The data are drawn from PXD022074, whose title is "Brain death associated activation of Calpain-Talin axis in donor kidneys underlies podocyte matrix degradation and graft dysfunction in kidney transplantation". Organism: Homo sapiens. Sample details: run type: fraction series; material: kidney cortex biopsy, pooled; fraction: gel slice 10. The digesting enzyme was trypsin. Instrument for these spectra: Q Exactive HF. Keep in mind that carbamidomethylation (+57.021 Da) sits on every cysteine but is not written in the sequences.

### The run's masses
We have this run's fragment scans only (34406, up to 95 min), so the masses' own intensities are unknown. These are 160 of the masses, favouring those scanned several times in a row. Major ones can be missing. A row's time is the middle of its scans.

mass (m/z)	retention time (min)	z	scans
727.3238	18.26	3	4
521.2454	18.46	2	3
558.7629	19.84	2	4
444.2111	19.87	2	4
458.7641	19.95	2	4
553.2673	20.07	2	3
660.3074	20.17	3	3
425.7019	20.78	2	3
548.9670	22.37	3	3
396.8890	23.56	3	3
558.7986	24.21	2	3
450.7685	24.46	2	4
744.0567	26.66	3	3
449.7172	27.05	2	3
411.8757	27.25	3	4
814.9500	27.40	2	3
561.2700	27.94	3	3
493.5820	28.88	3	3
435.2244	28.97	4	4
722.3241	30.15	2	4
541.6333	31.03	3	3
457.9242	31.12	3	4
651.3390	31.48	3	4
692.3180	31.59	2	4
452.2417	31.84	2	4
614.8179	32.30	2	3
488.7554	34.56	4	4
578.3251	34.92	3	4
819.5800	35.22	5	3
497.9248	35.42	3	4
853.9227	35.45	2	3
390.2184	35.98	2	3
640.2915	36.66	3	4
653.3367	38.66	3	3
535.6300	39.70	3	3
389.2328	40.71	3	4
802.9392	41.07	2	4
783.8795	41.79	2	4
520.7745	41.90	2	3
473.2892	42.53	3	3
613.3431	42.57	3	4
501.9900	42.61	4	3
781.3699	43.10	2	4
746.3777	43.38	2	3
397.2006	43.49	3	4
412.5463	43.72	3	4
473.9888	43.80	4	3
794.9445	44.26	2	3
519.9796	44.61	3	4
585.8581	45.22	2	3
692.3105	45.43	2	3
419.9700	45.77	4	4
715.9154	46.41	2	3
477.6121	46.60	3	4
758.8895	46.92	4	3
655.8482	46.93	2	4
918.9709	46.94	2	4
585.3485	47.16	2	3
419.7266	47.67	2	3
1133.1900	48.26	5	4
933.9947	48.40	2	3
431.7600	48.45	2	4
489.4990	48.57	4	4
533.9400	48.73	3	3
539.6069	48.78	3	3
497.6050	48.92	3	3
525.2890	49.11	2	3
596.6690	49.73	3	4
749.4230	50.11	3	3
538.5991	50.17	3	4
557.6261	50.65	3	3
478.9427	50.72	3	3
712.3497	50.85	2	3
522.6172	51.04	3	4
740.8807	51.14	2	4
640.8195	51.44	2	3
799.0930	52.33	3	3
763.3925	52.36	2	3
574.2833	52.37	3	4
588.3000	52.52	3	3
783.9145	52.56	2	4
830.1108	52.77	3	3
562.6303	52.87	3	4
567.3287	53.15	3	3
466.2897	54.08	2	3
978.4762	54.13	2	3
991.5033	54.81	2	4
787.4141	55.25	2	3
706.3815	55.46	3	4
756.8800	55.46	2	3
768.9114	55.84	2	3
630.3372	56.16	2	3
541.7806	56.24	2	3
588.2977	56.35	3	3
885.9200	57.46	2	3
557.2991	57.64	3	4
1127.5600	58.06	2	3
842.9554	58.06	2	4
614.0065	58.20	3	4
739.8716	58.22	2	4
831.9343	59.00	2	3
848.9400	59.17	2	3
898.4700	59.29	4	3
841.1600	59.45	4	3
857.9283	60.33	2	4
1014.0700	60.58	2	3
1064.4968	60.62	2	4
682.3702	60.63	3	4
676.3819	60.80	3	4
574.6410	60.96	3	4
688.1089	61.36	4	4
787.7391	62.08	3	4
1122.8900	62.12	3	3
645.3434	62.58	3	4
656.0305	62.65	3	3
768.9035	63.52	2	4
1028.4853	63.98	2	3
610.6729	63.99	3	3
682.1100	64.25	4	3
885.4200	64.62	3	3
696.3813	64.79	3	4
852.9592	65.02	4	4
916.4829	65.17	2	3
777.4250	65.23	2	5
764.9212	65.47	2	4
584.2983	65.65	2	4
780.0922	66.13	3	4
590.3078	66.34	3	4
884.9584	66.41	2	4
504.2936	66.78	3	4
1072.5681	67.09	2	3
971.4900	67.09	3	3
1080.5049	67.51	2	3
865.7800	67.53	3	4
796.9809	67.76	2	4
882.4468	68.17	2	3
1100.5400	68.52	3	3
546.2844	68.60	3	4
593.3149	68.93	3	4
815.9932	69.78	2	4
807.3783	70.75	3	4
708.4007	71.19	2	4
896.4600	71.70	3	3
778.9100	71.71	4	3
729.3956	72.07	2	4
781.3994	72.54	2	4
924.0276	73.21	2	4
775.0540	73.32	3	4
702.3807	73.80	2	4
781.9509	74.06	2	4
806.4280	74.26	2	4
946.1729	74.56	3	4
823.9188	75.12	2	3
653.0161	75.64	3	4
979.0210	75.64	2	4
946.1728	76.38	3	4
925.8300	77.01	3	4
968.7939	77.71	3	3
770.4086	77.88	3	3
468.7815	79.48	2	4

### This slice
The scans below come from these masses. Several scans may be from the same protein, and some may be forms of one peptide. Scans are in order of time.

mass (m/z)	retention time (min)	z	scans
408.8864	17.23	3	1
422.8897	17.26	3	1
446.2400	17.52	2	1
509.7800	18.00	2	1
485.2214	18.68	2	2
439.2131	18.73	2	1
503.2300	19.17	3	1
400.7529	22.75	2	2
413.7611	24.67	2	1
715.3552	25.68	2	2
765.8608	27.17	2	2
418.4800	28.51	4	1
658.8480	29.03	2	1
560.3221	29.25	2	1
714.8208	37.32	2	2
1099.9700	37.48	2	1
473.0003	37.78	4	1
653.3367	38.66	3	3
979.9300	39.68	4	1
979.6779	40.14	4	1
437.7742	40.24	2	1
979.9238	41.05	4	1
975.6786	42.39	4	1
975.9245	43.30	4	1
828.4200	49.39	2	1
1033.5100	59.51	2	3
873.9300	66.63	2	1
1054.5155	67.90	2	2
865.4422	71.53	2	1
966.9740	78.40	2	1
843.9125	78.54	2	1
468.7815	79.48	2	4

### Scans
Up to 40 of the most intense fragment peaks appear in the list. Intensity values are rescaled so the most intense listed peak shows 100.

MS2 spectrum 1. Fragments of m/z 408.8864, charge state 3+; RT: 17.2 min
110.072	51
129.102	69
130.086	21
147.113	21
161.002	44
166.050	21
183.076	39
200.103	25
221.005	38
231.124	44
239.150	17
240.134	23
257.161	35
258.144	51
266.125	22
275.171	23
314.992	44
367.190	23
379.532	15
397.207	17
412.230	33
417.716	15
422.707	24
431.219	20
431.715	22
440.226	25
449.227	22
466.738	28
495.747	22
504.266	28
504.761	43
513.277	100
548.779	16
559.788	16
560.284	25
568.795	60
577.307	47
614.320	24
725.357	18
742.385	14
Rank 1: AQAREEKHQK (high, 99%)
Source protein: Moesin (MSN, P26038) (or a close relative)
Peak identities: H immonium (110.07) | y1-18 (129.10) | y1-17 (130.09) | y1 (147.11) | b2-17 (183.08) | b2 (200.10) | y2-18 (257.16) | y2-17 (258.14) | int(HQ) (266.13) | y2 (275.17) | y3 (412.23) | b8-18(2+) (466.74) | y8-17(2+) (504.76) | y8(2+) (513.28) | y9-17(2+) (568.80) | y9(2+) (577.31)

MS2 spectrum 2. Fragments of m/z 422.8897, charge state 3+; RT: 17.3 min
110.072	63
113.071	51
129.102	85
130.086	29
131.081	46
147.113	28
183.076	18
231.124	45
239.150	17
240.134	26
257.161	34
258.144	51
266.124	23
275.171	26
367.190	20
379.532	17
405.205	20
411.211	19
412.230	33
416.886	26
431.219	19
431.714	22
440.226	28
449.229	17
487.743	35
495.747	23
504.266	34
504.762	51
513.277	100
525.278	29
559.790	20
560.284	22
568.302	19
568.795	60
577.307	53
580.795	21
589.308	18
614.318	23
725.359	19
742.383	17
Relative to scan 1, this peptide measures about 42.01 Da heavier. Shared peaks include scan 1's y1, y2, y3, y8(2+) and y9(2+).
Rank 1: (ac)-AQAREEKHQK (fairly high, 90%)
Source protein: Moesin (MSN, P26038) (or a close relative)
Peak identities: H immonium (110.07) | y1-18 (129.10) | y1-17 (130.09) | y1 (147.11) | y2-18 (257.16) | y2-17 (258.14) | int(HQ) (266.12) | y2 (275.17) | y3 (412.23) | parent-18(3+) (416.89) | b8-18(2+) (487.74) | y8-17(2+) (504.76) | y8(2+) (513.28) | y9-18(2+) (568.30) | y9-17(2+) (568.80) | y9(2+) (577.31)

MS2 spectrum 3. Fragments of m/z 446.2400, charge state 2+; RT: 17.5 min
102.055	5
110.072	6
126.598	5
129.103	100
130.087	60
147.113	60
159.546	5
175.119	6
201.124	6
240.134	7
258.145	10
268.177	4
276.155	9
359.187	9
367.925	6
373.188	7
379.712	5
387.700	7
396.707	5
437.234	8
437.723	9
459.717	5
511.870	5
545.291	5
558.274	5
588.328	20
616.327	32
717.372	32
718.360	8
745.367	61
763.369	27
Rank 1: KREMAEK (fairly high, 90%)
Source protein: Moesin (MSN, P26038)
Peak identities: E immonium (102.06) | y1-18 (129.10) | y1-17 (130.09) | y1 (147.11) | y2-18 (258.15) | b2-17 (268.18) | y2 (276.16) | b6(2+) (373.19) | parent-18(2+) (437.23) | parent-17(2+) (437.72) | b4 (545.29) | a5 (588.33) | b5 (616.33) | a6 (717.37) | b6 (745.37) | y6 (763.37)

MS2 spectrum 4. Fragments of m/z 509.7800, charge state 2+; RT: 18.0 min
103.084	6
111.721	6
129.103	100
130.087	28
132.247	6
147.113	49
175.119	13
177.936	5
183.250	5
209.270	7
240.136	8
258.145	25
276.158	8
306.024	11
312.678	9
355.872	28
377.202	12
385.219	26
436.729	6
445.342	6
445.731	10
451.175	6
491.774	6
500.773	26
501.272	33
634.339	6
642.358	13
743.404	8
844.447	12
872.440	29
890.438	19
Rank 1: RLDKETEK (fairly high, 90%)
Source protein: Ceramide transfer protein (CERT1, Q9Y5P4)
Peak identities: y1-18 (129.10) | y1-17 (130.09) | y1 (147.11) | y2-18 (258.15) | y2 (276.16) | b5-18(2+) (312.68) | y3 (377.20) | b3 (385.22) | b7(2+) (436.73) | parent-18(2+) (500.77) | parent-17(2+) (501.27) | y5 (634.34) | b5 (642.36) | b6 (743.40) | y7-18 (844.45) | b7 (872.44)

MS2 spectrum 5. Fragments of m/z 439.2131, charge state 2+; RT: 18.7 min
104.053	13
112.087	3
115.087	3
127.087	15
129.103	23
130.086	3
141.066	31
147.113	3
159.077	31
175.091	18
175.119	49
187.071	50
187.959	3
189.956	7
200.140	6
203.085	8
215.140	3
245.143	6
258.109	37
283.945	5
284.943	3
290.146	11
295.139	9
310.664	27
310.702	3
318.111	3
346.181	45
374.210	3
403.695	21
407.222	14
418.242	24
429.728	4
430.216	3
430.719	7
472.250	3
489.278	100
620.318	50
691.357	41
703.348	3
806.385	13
Rank 1: ADAMAKDR (high, 99%)
Source protein: Moesin (MSN, P26038)
Peak identities: M immonium (104.05) | R-17 immonium (112.09) | a2 (159.08) | int(AM-28) (175.09) | y1 (175.12) | b2 (187.07) | int(AK) (200.14) | int(AM) (203.09) | y4(2+) (245.14) | b3 (258.11) | y2 (290.15) | y5(2+) (310.66) | int(DAM) (318.11) | y6(2+) (346.18) | y7(2+) (403.70) | y3 (418.24) | y4-17 (472.25) | y4 (489.28) | y5 (620.32) | y6 (691.36) | y7 (806.39)

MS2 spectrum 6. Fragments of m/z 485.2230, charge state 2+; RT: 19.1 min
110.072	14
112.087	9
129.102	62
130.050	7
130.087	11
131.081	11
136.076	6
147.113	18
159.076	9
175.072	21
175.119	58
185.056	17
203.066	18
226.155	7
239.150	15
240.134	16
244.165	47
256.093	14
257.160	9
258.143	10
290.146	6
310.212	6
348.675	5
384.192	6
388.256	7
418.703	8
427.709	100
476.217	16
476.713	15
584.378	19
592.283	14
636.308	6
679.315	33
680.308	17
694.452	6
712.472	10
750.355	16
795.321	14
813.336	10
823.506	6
Rank 1: DSASYRDR (high, 99%)
Source protein: Probable ATP-dependent RNA helicase DDX17 (DDX17, Q92841)
Peak identities: R-17 immonium (112.09) | int(SA-28) (131.08) | Y immonium (136.08) | int(SA) (159.08) | a2 (175.07) | y1 (175.12) | b2-18 (185.06) | b2 (203.07) | b3-18 (256.09) | y2 (290.15) | y5(2+) (348.68) | y6(2+) (384.19) | y7-18(2+) (418.70) | y7(2+) (427.71) | parent-18(2+) (476.22) | parent-17(2+) (476.71) | y4-17 (592.28) | y5-17 (679.32) | y6-17 (750.36) | b7 (795.32)

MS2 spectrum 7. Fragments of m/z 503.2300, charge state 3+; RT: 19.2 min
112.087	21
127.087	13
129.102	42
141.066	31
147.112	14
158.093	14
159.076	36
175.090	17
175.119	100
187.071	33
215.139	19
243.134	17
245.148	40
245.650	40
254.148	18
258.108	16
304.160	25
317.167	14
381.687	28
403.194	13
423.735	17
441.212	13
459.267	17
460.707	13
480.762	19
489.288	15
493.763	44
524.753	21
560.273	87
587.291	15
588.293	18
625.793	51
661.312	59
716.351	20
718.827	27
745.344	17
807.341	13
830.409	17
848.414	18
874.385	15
Relative to scan 5, this peptide measures about 630.26 Da heavier. The peaks in common include scan 5's b2, b3 and y1. Shifted by that mass, divided by the ion's charge: that scan's y4(2+) to 560.27 (y9(2+) here), y5(2+) to 625.79 (y10(2+) here), y6(2+) to 661.31 (y11(2+) here), y7(2+) to 718.83 (y12(2+) here).
Rank 1: ADAMAKDRSEEER (high, 99%)
Source protein: Moesin (MSN, P26038)
Peak identities: R-17 immonium (112.09) | y1-17 (158.09) | a2 (159.08) | y1 (175.12) | b2 (187.07) | b3 (258.11) | y2 (304.16) | y6(2+) (403.19) | y11(3+) (441.21) | y7(2+) (460.71) | y8(2+) (524.75) | y9(2+) (560.27) | y10(2+) (625.79) | y11(2+) (661.31) | y12(2+) (718.83)

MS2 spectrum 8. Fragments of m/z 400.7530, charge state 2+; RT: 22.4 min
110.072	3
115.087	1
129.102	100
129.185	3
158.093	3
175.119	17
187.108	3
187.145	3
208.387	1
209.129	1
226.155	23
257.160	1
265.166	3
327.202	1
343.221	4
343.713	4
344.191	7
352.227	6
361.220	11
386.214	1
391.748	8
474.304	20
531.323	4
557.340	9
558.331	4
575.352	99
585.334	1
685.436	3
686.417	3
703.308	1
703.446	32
Rank 1: PKTISVR (high, 99%)
Source protein: Moesin (MSN, P26038)
Peak identities: y1-17 (158.09) | y1 (175.12) | int(SV) (187.11) | b2-17 (209.13) | b2 (226.16) | y2-17 (257.16) | b3 (327.20) | y6-18(2+) (343.22) | y6-17(2+) (343.71) | y3-17 (344.19) | y6(2+) (352.23) | y3 (361.22) | parent-18(2+) (391.75) | y4 (474.30) | y5-18 (557.34) | y5 (575.35) | y6-18 (685.44) | y6-17 (686.42) | y6 (703.45)

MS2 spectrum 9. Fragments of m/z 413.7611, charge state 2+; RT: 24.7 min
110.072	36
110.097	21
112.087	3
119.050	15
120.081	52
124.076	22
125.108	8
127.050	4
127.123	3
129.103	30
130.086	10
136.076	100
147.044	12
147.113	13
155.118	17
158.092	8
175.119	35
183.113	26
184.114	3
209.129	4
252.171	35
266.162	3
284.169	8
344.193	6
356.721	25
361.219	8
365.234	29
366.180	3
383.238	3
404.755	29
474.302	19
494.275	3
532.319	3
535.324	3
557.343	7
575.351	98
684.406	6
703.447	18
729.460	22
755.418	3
Relative to scan 8, the neutral mass is about 26.02 Da heavier. The peaks in common include scan 8's y1, y3, y4, y5 and y6. Shifted by that mass: that scan's b2 to 252.17.
Rank 1: (+26)-PKTISVR (medium, 70%) / other (very low, 30%)
Source protein: Moesin (MSN, P26038), if the peptide is right
Peak identities: R-17 immonium (112.09) | b1 (124.08) | y1-17 (158.09) | y1 (175.12) | b2 (252.17) | y3-17 (344.19) | y3 (361.22) | parent-18(2+) (404.76) | y4 (474.30) | b5-18 (535.32) | y5-18 (557.34) | y5 (575.35) | y6 (703.45)

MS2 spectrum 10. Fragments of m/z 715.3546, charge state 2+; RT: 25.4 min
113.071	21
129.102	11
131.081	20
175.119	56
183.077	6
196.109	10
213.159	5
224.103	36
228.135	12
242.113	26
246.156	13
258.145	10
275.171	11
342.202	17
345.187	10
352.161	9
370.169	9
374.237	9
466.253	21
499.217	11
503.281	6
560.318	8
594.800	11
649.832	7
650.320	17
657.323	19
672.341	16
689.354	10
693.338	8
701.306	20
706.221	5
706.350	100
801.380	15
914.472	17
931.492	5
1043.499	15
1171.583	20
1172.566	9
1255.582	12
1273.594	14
Rank 1: (ac)-AQQELEEQTRR (fairly high, 85%) / other (very low, 15%)
Source protein: Moesin (MSN, P26038)
Peak identities: y1 (175.12) | b2-18 (224.10) | b2 (242.11) | y5(2+) (345.19) | b3-18 (352.16) | b3 (370.17) | y7(2+) (466.25) | b4 (499.22) | y4 (560.32) | y9(2+) (594.80) | y10-18(2+) (649.83) | y10-17(2+) (650.32) | y5-17 (672.34) | parent-18(2+) (706.35) | y6-17 (801.38) | y7-17 (914.47) | y7 (931.49) | y8-17 (1043.50) | y9-17 (1171.58) | b10 (1255.58)

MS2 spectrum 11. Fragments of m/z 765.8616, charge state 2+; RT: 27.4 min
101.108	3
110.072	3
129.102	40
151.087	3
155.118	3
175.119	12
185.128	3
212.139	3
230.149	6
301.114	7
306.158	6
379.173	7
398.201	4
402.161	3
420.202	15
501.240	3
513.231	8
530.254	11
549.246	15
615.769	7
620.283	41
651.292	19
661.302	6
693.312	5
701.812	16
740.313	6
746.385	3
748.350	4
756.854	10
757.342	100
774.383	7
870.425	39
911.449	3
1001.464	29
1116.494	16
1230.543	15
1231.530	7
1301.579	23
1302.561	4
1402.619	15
Rank 1: KTANDMIHAENMR (high, 99%)
Source protein: Moesin (MSN, P26038)
Peak identities: a1 (101.11) | H immonium (110.07) | y1 (175.12) | b2-18 (212.14) | b2 (230.15) | int(AND) (301.11) | y2 (306.16) | y6(2+) (379.17) | b4-17 (398.20) | int(TAND) (402.16) | y3 (420.20) | y8(2+) (501.24) | b5-17 (513.23) | b5 (530.25) | y4 (549.25) | y10(2+) (615.77) | y5 (620.28) | y11(2+) (651.29) | b6 (661.30) | y12-17(2+) (693.31) | y12(2+) (701.81) | y6-17 (740.31) | a7 (746.39) | parent-18(2+) (756.85) | y6 (757.34) | b7 (774.38) | y7 (870.43) | b8 (911.45) | y8 (1001.46) | y9 (1116.49) | y10 (1230.54) | y11 (1301.58) | y12 (1402.62)

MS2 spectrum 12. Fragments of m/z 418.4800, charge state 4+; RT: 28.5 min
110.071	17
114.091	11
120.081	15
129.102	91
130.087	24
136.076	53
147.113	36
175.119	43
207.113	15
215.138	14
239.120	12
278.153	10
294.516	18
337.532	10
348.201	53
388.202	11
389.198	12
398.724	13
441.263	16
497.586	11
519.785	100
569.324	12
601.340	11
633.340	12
Rank 1: (ac)-RRKPDTIEVQQMK (medium, 70%) / RRK(ac)PDTIEVQQMK (very low, 5%) / other (very low, 25%)
The peaks do not settle the modification site.
Source protein: Moesin (MSN, P26038) (or a close relative), if the peptide is right
Peak identities (first sequence): y1-18 (129.10) | y1-17 (130.09) | y1 (147.11) | int(TI) (215.14) | y2 (278.15) | b5(2+) (348.20) | y3-18 (388.20) | b6(2+) (398.72) | b8(2+) (519.79) | b9(2+) (569.32) | y5 (633.34)

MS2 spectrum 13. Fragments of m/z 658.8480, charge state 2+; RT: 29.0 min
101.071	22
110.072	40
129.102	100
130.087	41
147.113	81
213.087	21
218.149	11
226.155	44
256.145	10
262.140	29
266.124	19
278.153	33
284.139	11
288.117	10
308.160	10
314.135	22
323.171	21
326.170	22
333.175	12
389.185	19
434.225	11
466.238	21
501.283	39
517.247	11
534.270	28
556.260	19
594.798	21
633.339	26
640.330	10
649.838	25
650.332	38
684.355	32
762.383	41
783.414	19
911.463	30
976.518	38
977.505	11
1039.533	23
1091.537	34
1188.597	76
Rank 1: KPDTIEVQQMK (high, 99%)
Source protein: Moesin (MSN, P26038) (or a close relative)
Peak identities: Q immonium (101.07) | y1-18 (129.10) | y1-17 (130.09) | y1 (147.11) | int(PD) (213.09) | b2 (226.16) | y2 (278.15) | int(PDT) (314.14) | b3-18 (323.17) | y3-17 (389.19) | y4-17 (517.25) | y4 (534.27) | int(PDTIE) (556.26) | y10(2+) (594.80) | y5 (633.34) | parent-18(2+) (649.84) | parent-17(2+) (650.33) | b6 (684.36) | y6 (762.38) | b7 (783.41) | y8 (976.52) | b9 (1039.53) | y9 (1091.54) | y10 (1188.60)

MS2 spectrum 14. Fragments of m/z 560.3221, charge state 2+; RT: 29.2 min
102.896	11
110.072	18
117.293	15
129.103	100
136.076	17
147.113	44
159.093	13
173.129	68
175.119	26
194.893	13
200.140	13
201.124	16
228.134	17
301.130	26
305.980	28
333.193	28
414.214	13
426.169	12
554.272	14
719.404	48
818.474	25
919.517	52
Rank 1: VTTVSDLTKR (fairly high, 90%)
Source protein: Tyrosine-protein phosphatase non-receptor type substrate 1 (SIRPA, P78324) (or a close relative)
Peak identities: a2 (173.13) | y1 (175.12) | b2 (201.12) | y6 (719.40) | y7 (818.47) | y8 (919.52)

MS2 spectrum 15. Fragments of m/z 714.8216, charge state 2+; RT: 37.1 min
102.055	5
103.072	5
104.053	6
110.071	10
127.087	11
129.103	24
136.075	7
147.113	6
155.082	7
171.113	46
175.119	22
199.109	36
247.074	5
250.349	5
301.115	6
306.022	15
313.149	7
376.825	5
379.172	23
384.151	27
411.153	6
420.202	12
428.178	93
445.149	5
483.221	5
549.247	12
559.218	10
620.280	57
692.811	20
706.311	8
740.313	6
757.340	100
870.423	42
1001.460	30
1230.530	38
Against scan 11, this peptide measures about 102.08 Da lighter. The peaks in common include scan 11's y3, y4, y5, y6, y6(2+), y7, y8 and y10. Moved by the same mass: that scan's b5 to 428.18 (b4 here), b6 to 559.22 (b5 here).
Rank 1: (+26)-TANDMIHAENMR (medium, 75%) / other (very low, 25%)
Source protein: Moesin (MSN, P26038), if the peptide is right
Peak identities: E immonium (102.06) | M immonium (104.05) | H immonium (110.07) | a2 (171.11) | y1 (175.12) | b2 (199.11) | int(DM) (247.07) | int(AND) (301.12) | b3 (313.15) | y6(2+) (379.17) | b4-17 (411.15) | y3 (420.20) | b4 (428.18) | y4 (549.25) | b5 (559.22) | y5 (620.28) | parent-17(2+) (706.31) | y6-17 (740.31) | y6 (757.34) | y7 (870.42) | y8 (1001.46) | y10 (1230.53)

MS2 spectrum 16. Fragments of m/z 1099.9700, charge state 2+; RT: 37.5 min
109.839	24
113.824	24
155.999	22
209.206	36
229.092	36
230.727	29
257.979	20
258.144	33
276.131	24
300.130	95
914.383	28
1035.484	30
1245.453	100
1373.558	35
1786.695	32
Rank 1: NNALSYYKSEDETEYGCR (fairly high, 90%)
Source protein: Ceramide transfer protein (CERT1, Q9Y5P4)
Peak identities: b2 (229.09) | b3 (300.13) | y7 (914.38) | y10 (1245.45) | y11 (1373.56) | y14 (1786.70)

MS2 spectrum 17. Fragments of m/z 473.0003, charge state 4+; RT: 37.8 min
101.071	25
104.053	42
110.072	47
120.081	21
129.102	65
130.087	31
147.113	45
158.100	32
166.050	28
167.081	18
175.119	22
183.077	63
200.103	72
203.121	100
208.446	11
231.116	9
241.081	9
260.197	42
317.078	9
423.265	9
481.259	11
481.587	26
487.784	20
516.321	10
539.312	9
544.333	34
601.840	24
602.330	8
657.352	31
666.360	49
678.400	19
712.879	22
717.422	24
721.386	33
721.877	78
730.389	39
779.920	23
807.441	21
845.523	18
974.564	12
Rank 1: AQMVQEDLEKTRAELK (high, 99%)
Source protein: Moesin (MSN, P26038)
Peak identities: Q immonium (101.07) | M immonium (104.05) | y1-18 (129.10) | y1-17 (130.09) | y1 (147.11) | b2-17 (183.08) | b2 (200.10) | int(MV-28) (203.12) | int(MV) (231.12) | y2 (260.20) | y7(2+) (423.27) | y8(2+) (487.78) | y9(2+) (544.33) | y10(2+) (601.84) | y11-18(2+) (657.35) | y11(2+) (666.36) | y6 (717.42) | y12-18(2+) (721.39) | y12-17(2+) (721.88) | y12(2+) (730.39) | y13(2+) (779.92) | y7 (845.52) | y8 (974.56)

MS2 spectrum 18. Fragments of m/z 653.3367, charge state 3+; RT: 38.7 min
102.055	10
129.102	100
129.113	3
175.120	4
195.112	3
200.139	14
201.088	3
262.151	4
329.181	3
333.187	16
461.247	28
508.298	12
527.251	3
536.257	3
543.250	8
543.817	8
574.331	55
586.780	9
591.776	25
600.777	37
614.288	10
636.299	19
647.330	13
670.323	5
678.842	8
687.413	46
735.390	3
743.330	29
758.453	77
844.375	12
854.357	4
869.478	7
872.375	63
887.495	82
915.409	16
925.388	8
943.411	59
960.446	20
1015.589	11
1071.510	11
Rank 1: ERQEAEEAKEALLQASR (high, 99%)
Source protein: Moesin (MSN, P26038)
Peak identities: a1 (102.06) | R immonium (129.11) | y1 (175.12) | int(AK) (200.14) | int(EA) (201.09) | y2 (262.15) | int(EAK) (329.18) | y3 (333.19) | y4 (461.25) | y9(2+) (508.30) | b9-18(2+) (527.25) | b9(2+) (536.26) | b4 (543.25) | y10(2+) (543.82) | y5 (574.33) | b10-18(2+) (591.78) | b10(2+) (600.78) | b5 (614.29) | b11(2+) (636.30) | parent-18(3+) (647.33) | y6 (687.41) | b6 (743.33) | y7 (758.45) | a7 (844.38) | b7-18 (854.36) | y8-18 (869.48) | b7 (872.38) | y8 (887.50) | b8 (943.41) | y9 (1015.59) | b9 (1071.51)

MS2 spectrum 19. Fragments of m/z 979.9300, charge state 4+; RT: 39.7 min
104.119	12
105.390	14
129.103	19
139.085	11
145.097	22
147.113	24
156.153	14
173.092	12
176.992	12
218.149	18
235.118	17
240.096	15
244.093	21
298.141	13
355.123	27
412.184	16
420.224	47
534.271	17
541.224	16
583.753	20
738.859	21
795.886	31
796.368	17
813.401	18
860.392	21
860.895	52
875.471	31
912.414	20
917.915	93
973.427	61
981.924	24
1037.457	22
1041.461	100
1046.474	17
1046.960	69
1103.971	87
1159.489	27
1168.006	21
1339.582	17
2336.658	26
Rank 1: TAM(ox)STPHVAEPAENEQDEQDENGAEASADLRADAMAK isolated at M+1 (medium, 75%) / TAM(ox)STPHVAEPAEN(deam)EQDEQDENGAEASADLRADAMAK (very low, 5%) / other (very low, 20%)
The 1 Da shift has two readings: isotope or deamidation.
Source protein: Moesin (MSN, P26038)
Peak identities (first sequence): y1-18 (129.10) | a2 (145.10) | y1 (147.11) | b2 (173.09) | y2 (218.15) | int(PH) (235.12) | int(EN) (244.09) | int(AEP) (298.14) | b8-18(2+) (412.18) | y4 (420.22) | int(PAENE) (541.22) | y15(2+) (738.86) | y16(2+) (795.89) | y17(2+) (860.39) | y17(2+) isotope (860.90) | y8 (875.47) | b9 (912.41) | y18(2+) (917.92) | y19-17(2+) (973.43) | y20-18(2+) (1037.46) | b10 (1041.46) | y20(2+) (1046.47) | y21(2+) (1103.97) | y22-17(2+) (1159.49) | y22(2+) (1168.01)

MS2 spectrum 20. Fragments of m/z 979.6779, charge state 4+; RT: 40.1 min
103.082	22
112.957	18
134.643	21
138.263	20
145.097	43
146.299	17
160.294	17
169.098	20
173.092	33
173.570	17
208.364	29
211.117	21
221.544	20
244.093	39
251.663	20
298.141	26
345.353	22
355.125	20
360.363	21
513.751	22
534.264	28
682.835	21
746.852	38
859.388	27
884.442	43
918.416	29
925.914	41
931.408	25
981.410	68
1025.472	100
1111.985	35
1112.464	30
Rank 1: TAMSTPHVAEPAENEQDEQDENGAEASADLRADAM(ox)AK (low, 60%) / other (low, 40%)
Source protein: Moesin (MSN, P26038), if the peptide is right
Peak identities: a2 (145.10) | int(PA) (169.10) | b2 (173.09) | int(EN) (244.09) | int(AEP) (298.14) | int(PHVAE) (534.26) | y13(2+) (682.84) | y15(2+) (746.85) | y17-18(2+) (859.39) | y18(2+) (925.91) | y19-17(2+) (981.41) | b10 (1025.47) | y21(2+) (1111.99)

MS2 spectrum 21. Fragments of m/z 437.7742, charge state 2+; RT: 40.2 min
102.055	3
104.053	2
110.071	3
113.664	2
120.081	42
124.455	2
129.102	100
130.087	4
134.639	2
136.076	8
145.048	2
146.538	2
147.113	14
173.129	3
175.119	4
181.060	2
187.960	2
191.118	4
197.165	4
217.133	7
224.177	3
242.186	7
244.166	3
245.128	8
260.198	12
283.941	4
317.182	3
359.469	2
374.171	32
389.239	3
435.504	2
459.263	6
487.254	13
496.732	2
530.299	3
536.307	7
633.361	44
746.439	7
Rank 1: KLPFEIK (high, 99%)
Source protein: Aspartate--tRNA ligase, mitochondrial (DARS2, Q6PI48)
Peak identities: E immonium (102.06) | F immonium (120.08) | y1-18 (129.10) | y1-17 (130.09) | y1 (147.11) | b2-18 (224.18) | b2 (242.19) | y2 (260.20) | y5(2+) (317.18) | int(PFE) (374.17) | y3 (389.24) | int(LPFE) (487.25) | y4 (536.31) | y5 (633.36) | y6 (746.44)

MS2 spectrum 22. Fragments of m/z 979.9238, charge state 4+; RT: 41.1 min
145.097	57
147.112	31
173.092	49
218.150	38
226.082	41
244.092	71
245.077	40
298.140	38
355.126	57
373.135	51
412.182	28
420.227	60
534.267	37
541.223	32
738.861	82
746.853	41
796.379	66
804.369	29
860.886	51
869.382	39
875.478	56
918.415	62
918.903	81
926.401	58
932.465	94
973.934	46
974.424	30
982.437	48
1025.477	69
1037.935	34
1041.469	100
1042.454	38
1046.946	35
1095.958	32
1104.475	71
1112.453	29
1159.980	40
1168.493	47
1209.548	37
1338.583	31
Rank 1: TAM(ox)STPHVAEPAENEQDEQDEN(deam)GAEASADLRADAMAK (medium, 80%) / other (very low, 20%)
Source protein: Moesin (MSN, P26038), if the peptide is right
Peak identities: a2 (145.10) | y1 (147.11) | b2 (173.09) | y2 (218.15) | int(EN-18) (226.08) | int(EN) (244.09) | int(DE) (245.08) | int(AEP) (298.14) | int(ENE-18) (355.13) | int(ENE) (373.14) | int(PAEN) (412.18) | y4 (420.23) | int(PHVAE) (534.27) | int(PAENE) (541.22) | y15(2+) (738.86) | y16(2+) (796.38) | y17(2+) (860.89) | y8 (875.48) | y18(2+) (918.42) | y19-17(2+) (973.93) | y19(2+) (982.44) | y20-18(2+) (1037.94) | b10 (1041.47) | y20(2+) (1046.95) | y21-17(2+) (1095.96) | y21(2+) (1104.48) | y22-17(2+) (1159.98) | y22(2+) (1168.49) | b12 (1209.55) | b13 (1338.58)

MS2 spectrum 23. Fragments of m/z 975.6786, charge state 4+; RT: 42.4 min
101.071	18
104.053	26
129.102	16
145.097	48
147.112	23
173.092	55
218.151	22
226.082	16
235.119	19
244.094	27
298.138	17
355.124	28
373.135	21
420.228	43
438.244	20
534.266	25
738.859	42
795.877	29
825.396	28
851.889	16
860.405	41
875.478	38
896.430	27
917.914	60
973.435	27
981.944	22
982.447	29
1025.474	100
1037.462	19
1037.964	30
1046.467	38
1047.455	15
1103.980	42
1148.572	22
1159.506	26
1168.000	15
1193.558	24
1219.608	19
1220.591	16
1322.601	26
Rank 1: TAMSTPHVAEPAENEQDEQDENGAEASADLRADAMAK (high, 99%)
Source protein: Moesin (MSN, P26038)
Peak identities: Q immonium (101.07) | M immonium (104.05) | y1-18 (129.10) | a2 (145.10) | y1 (147.11) | b2 (173.09) | y2 (218.15) | int(EN-18) (226.08) | int(PH) (235.12) | int(EN) (244.09) | int(AEP) (298.14) | int(ENE-18) (355.12) | int(ENE) (373.14) | y4 (420.23) | y8(2+) (438.24) | int(PHVAE) (534.27) | y15(2+) (738.86) | y16(2+) (795.88) | b8 (825.40) | y17-17(2+) (851.89) | y17(2+) (860.41) | y8 (875.48) | b9 (896.43) | y18(2+) (917.91) | y19-17(2+) (973.44) | y19(2+) (981.94) | y19(2+) isotope (982.45) | b10 (1025.47) | y20-18(2+) (1037.46) | y20-17(2+) (1037.96) | y20(2+) (1046.47) | y21(2+) (1103.98) | y11 (1148.57) | y22-17(2+) (1159.51) | y22(2+) (1168.00) | b12 (1193.56) | y12 (1219.61) | b13 (1322.60)

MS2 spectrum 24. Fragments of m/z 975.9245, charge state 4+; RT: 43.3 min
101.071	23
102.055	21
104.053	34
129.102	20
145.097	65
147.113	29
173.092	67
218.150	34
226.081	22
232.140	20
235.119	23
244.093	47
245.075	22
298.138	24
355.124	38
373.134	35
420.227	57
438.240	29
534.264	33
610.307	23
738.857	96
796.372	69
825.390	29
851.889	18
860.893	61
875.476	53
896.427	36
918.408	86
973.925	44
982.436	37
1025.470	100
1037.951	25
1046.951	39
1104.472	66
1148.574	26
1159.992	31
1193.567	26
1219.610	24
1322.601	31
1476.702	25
Relative to scan 23, this peptide measures about 0.98 Da heavier. The peaks in common include scan 23's y1, y2, y4, y8, y8(2+), y11, y12 and y15(2+). Shifted by that mass, divided by the ion's charge: that scan's y16(2+) to 796.37, y17(2+) to 860.89, y18(2+) to 918.41, y19(2+) to 982.44, y20(2+) to 1046.95.
Rank 1: TAMSTPHVAEPAENEQDEQDEN(deam)GAEASADLRADAMAK (high, 99%)
Source protein: Moesin (MSN, P26038)
Peak identities: Q immonium (101.07) | E immonium (102.06) | M immonium (104.05) | y1-18 (129.10) | a2 (145.10) | y1 (147.11) | b2 (173.09) | y2 (218.15) | int(EN-18) (226.08) | int(PH) (235.12) | int(EN) (244.09) | int(DE) (245.08) | int(AEP) (298.14) | int(ENE-18) (355.12) | int(ENE) (373.13) | y4 (420.23) | y8(2+) (438.24) | int(PHVAE) (534.26) | y12(2+) (610.31) | y15(2+) (738.86) | y16(2+) (796.37) | b8 (825.39) | y17-18(2+) (851.89) | y17(2+) (860.89) | y8 (875.48) | b9 (896.43) | y18(2+) (918.41) | y19-17(2+) (973.93) | y19(2+) (982.44) | b10 (1025.47) | y20-18(2+) (1037.95) | y20(2+) (1046.95) | y21(2+) (1104.47) | y11 (1148.57) | y22-17(2+) (1159.99) | b12 (1193.57) | y12 (1219.61) | b13 (1322.60) | y15 (1476.70)

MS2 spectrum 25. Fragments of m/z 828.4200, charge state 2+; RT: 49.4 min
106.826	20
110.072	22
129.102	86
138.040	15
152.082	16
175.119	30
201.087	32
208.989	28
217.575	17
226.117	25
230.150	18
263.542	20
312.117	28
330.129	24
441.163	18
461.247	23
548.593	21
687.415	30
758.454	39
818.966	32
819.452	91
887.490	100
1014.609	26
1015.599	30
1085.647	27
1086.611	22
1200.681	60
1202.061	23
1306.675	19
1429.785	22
Relative to scan 18, this peptide measures about 302.16 Da lighter. The peaks in common include that scan's y1, y4, y6, y7, y8 and y9. Moved by the same mass: scan 18's b5 to 312.12 (b3 here), b6 to 441.16 (b4 here).
Rank 1: (pyro)-QEAEEAKEALLQASR (fairly high, 90%)
Source protein: Moesin (MSN, P26038)
Peak identities: y1 (175.12) | b3 (312.12) | int(EAE) (330.13) | b4 (441.16) | y4 (461.25) | y6 (687.42) | y7 (758.45) | y8 (887.49) | y9 (1015.60) | y10 (1086.61)

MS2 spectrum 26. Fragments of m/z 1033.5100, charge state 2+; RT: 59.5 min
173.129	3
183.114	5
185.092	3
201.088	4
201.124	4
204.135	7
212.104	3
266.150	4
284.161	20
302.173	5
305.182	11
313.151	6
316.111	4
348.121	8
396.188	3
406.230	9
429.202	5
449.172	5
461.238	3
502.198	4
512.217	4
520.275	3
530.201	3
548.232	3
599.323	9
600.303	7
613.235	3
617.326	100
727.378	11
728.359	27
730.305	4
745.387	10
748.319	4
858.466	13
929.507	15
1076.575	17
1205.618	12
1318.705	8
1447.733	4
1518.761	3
Rank 1: VTTMDAELEFAIQPNTTGK (high, 99%)
Source protein: Moesin (MSN, P26038) (or a close relative)
Peak identities: a2 (173.13) | b2-18 (183.11) | int(AE) (201.09) | b2 (201.12) | y2 (204.14) | int(PN) (212.10) | b3-18 (284.16) | b3 (302.17) | y3 (305.18) | int(PNT) (313.15) | int(TMD) (348.12) | y4 (406.23) | int(DAEL) (429.20) | int(TTMD) (449.17) | int(LEFA) (461.24) | y5 (520.28) | b5 (548.23) | y6-18 (599.32) | y6-17 (600.30) | y6 (617.33) | y7-18 (727.38) | y7-17 (728.36) | b7-18 (730.31) | y7 (745.39) | b7 (748.32) | y8 (858.47) | y9 (929.51) | y10 (1076.58) | y11 (1205.62) | y12 (1318.71) | y13 (1447.73)

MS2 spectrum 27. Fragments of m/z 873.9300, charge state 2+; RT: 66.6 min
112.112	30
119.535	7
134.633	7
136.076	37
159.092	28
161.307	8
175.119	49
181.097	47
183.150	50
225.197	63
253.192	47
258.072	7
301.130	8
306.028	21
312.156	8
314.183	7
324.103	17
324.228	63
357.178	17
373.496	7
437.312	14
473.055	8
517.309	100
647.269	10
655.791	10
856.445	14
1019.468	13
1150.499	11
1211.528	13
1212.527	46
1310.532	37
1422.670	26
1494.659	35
Rank 1: (+26)-ILALCMGNHELYMR (very low, 35%) / other (medium, 65%)
Source protein: Moesin (MSN, P26038) (or a close relative), if the peptide is right
Peak identities: a1 (112.11) | Y immonium (136.08) | y1 (175.12) | a2 (225.20) | b2 (253.19) | b3 (324.23) | b4 (437.31) | y10-17(2+) (647.27) | y8 (1019.47) | y9 (1150.50) | y10 (1310.53) | y12 (1494.66)

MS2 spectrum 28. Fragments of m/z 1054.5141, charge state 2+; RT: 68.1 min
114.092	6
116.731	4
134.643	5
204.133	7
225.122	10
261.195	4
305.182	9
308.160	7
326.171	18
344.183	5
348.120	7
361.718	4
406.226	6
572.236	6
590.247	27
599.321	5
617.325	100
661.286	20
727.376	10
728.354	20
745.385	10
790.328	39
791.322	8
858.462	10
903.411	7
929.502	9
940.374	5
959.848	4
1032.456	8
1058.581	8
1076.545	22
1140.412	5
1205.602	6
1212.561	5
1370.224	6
Compared with scan 26, this peptide measures about 42.01 Da heavier. The peaks in common include scan 26's y2, y3, y4, y6, y7, y8, y9 and y11. Moved by the same mass: scan 26's b3 to 344.18, b5 to 590.25, b7 to 790.33.
Rank 1: (ac)-VTTMDAELEFAIQPNTTGK (fairly high, 90%)
Source protein: Moesin (MSN, P26038) (or a close relative)
Peak identities: a1 (114.09) | y2 (204.13) | b2-18 (225.12) | y3 (305.18) | b3-18 (326.17) | b3 (344.18) | int(TMD) (348.12) | y4 (406.23) | b5-18 (572.24) | b5 (590.25) | y6-18 (599.32) | y6 (617.33) | b6 (661.29) | y7-18 (727.38) | y7-17 (728.35) | y7 (745.39) | b7 (790.33) | y8 (858.46) | b8 (903.41) | y9 (929.50) | b9 (1032.46) | y11 (1205.60)

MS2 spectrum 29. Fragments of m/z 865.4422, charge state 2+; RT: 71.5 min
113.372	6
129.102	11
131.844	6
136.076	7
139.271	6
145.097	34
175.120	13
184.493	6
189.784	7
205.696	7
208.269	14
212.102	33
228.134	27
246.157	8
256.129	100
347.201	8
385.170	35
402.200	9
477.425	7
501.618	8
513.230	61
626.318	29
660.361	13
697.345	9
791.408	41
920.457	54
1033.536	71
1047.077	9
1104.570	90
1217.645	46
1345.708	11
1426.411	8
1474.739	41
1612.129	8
Rank 1: (+26)-TQEQLALEMAELTAR (medium, 75%) / other (very low, 25%)
Source protein: Moesin (MSN, P26038), if the peptide is right
Peak identities: y1 (175.12) | a2 (228.13) | y2 (246.16) | b2 (256.13) | y3 (347.20) | b3 (385.17) | b4 (513.23) | b5 (626.32) | y6 (660.36) | b6 (697.35) | y7 (791.41) | y8 (920.46) | y9 (1033.54) | y10 (1104.57) | y11 (1217.65) | y12 (1345.71) | y13 (1474.74)

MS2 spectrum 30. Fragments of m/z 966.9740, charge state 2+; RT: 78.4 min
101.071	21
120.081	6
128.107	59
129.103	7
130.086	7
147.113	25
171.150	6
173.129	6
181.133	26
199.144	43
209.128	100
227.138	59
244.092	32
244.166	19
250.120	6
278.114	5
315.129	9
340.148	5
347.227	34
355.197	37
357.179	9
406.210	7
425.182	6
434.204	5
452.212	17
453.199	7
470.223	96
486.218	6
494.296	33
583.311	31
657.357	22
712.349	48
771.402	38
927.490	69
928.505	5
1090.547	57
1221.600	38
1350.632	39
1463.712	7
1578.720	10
Rank 1: (ac)-IAQDLEMYGVNYFSIK (medium, 80%) / other (very low, 20%)
Source protein: Moesin (MSN, P26038), if the peptide is right
Peak identities: Q immonium (101.07) | F immonium (120.08) | a1 (128.11) | y1-18 (129.10) | y1-17 (130.09) | y1 (147.11) | a2 (199.14) | b2-18 (209.13) | b2 (227.14) | int(QD) (244.09) | int(NY-28) (250.12) | int(NY) (278.11) | int(AQD) (315.13) | y3 (347.23) | b3 (355.20) | int(QDL) (357.18) | int(NYF) (425.18) | int(YGVN) (434.20) | b4-18 (452.21) | b4-17 (453.20) | b4 (470.22) | int(QDLE) (486.22) | y4 (494.30) | b5 (583.31) | y5 (657.36) | b6 (712.35) | y6 (771.40) | y8 (927.49) | y9 (1090.55) | y10 (1221.60) | y11 (1350.63) | y12 (1463.71)

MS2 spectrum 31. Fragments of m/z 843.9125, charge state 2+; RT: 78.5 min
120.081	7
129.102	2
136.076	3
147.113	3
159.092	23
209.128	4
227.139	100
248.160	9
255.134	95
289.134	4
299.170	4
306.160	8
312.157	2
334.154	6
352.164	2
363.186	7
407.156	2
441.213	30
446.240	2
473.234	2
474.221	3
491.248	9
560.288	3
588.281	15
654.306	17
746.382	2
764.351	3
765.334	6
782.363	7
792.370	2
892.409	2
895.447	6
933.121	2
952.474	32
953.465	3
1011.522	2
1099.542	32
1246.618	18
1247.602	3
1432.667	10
Rank 1: (+26)-EVWFFGLQYQDTK (fairly high, 90%)
Source protein: Moesin (MSN, P26038)
Peak identities: F immonium (120.08) | y1-18 (129.10) | Y immonium (136.08) | y1 (147.11) | W immonium (159.09) | a2 (227.14) | y2 (248.16) | b2 (255.13) | int(GLQ) (299.17) | int(WF-28) (306.16) | int(WF) (334.15) | int(FFG) (352.16) | y3 (363.19) | int(YQD) (407.16) | b3 (441.21) | int(FGLQ) (446.24) | y4-18 (473.23) | y4-17 (474.22) | y4 (491.25) | a4 (560.29) | b4 (588.28) | y5 (654.31) | y6-18 (764.35) | y6-17 (765.33) | y6 (782.36) | b6 (792.37) | y7 (895.45) | y8 (952.47) | y9 (1099.54) | y10 (1246.62)

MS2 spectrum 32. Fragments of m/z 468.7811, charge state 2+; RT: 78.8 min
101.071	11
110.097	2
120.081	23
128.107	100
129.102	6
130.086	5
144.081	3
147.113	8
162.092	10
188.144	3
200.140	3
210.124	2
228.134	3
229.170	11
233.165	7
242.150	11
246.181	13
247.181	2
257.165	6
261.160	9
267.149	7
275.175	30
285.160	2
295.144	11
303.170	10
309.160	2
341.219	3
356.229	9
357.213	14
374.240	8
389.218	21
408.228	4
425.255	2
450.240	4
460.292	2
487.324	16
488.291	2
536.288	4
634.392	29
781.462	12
Rank 1: (ac)-LFFLQVK (fairly high, 85%) / other (very low, 15%)
Source protein: Moesin (MSN, P26038) (or a close relative)
Peak identities: Q immonium (101.07) | F immonium (120.08) | a1 (128.11) | y1-18 (129.10) | y1-17 (130.09) | y1 (147.11) | int(QV-28) (200.14) | int(QV) (228.13) | int(FL-28) (233.17) | int(LQ) (242.15) | y2 (246.18) | int(FL) (261.16) | int(FF-28) (267.15) | a2 (275.18) | b2-18 (285.16) | int(FF) (295.14) | b2 (303.17) | int(LQV) (341.22) | y3-18 (356.23) | y3-17 (357.21) | y3 (374.24) | int(FLQ) (389.22) | int(FFL) (408.23) | b3 (450.24) | y4 (487.32) | int(FFLQ) (536.29) | y5 (634.39) | y6 (781.46)

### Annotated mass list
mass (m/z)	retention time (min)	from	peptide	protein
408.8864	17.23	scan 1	AQAREEKHQK	MSN (or a close relative)
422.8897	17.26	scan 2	(ac)-AQAREEKHQK	MSN (or a close relative)
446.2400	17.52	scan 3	KREMAEK	MSN
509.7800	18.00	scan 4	RLDKETEK	CERT1
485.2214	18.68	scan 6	DSASYRDR	DDX17
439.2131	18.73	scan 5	ADAMAKDR	MSN
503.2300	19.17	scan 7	ADAMAKDRSEEER	MSN
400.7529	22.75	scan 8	PKTISVR	MSN
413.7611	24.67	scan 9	(+26)-PKTISVR (uncertain)	MSN, if the peptide is right
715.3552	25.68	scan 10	(ac)-AQQELEEQTRR	MSN
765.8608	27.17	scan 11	KTANDMIHAENMR	MSN
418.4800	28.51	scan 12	(ac)-RRKPDTIEVQQMK (uncertain)	MSN (or a close relative), if the peptide is right
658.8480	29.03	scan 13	KPDTIEVQQMK	MSN (or a close relative)
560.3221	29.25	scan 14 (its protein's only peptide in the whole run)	VTTVSDLTKR	SIRPA (or a close relative) (rests on one peptide)
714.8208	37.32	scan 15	(+26)-TANDMIHAENMR (uncertain)	MSN, if the peptide is right
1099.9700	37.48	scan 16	NNALSYYKSEDETEYGCR	CERT1
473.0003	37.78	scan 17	AQMVQEDLEKTRAELK	MSN
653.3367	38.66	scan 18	ERQEAEEAKEALLQASR	MSN
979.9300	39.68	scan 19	TAM(ox)STPHVAEPAENEQDEQDENGAEASADLRADAMAK isolated at M+1 (uncertain)	MSN
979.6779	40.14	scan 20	TAMSTPHVAEPAENEQDEQDENGAEASADLRADAM(ox)AK (uncertain)	MSN, if the peptide is right
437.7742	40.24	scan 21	KLPFEIK	DARS2
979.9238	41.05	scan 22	TAM(ox)STPHVAEPAENEQDEQDEN(deam)GAEASADLRADAMAK (uncertain)	MSN, if the peptide is right
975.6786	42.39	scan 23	TAMSTPHVAEPAENEQDEQDENGAEASADLRADAMAK	MSN
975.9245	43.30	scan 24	TAMSTPHVAEPAENEQDEQDEN(deam)GAEASADLRADAMAK	MSN
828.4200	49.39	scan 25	(pyro)-QEAEEAKEALLQASR	MSN
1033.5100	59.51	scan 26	VTTMDAELEFAIQPNTTGK	MSN (or a close relative)
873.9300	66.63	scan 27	(+26)-ILALCMGNHELYMR (only a guess)	MSN (or a close relative), if the peptide is right
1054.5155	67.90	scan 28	(ac)-VTTMDAELEFAIQPNTTGK	MSN (or a close relative)
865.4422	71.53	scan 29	(+26)-TQEQLALEMAELTAR (uncertain)	MSN, if the peptide is right
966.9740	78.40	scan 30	(ac)-IAQDLEMYGVNYFSIK (uncertain)	MSN, if the peptide is right
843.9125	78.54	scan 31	(+26)-EVWFFGLQYQDTK	MSN
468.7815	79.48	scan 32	(ac)-LFFLQVK	MSN (or a close relative)

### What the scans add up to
- Scans 1, 2, 3, 5, 7, 8, 10, 11, 13, 17, 18, 19, 23, 24, 25, 26, 28, 31 and 32: 15 peptides of Moesin (MSN, P26038). These scans cover residues 2-27, 41-53, 101-107, 296-316, 329-335, 361-371, 392-408, 449-508 and 538-550 of its 577 residues. 4 of the peptides could also come from a close relative. Scans 9, 12, 15, 20, 22, 27, 29 and 30 may belong here too.
- Scans 4 and 16: 2 peptides of Ceramide transfer protein (CERT1, Q9Y5P4). These scans cover residues 49-66 and 276-283 of its 624 residues.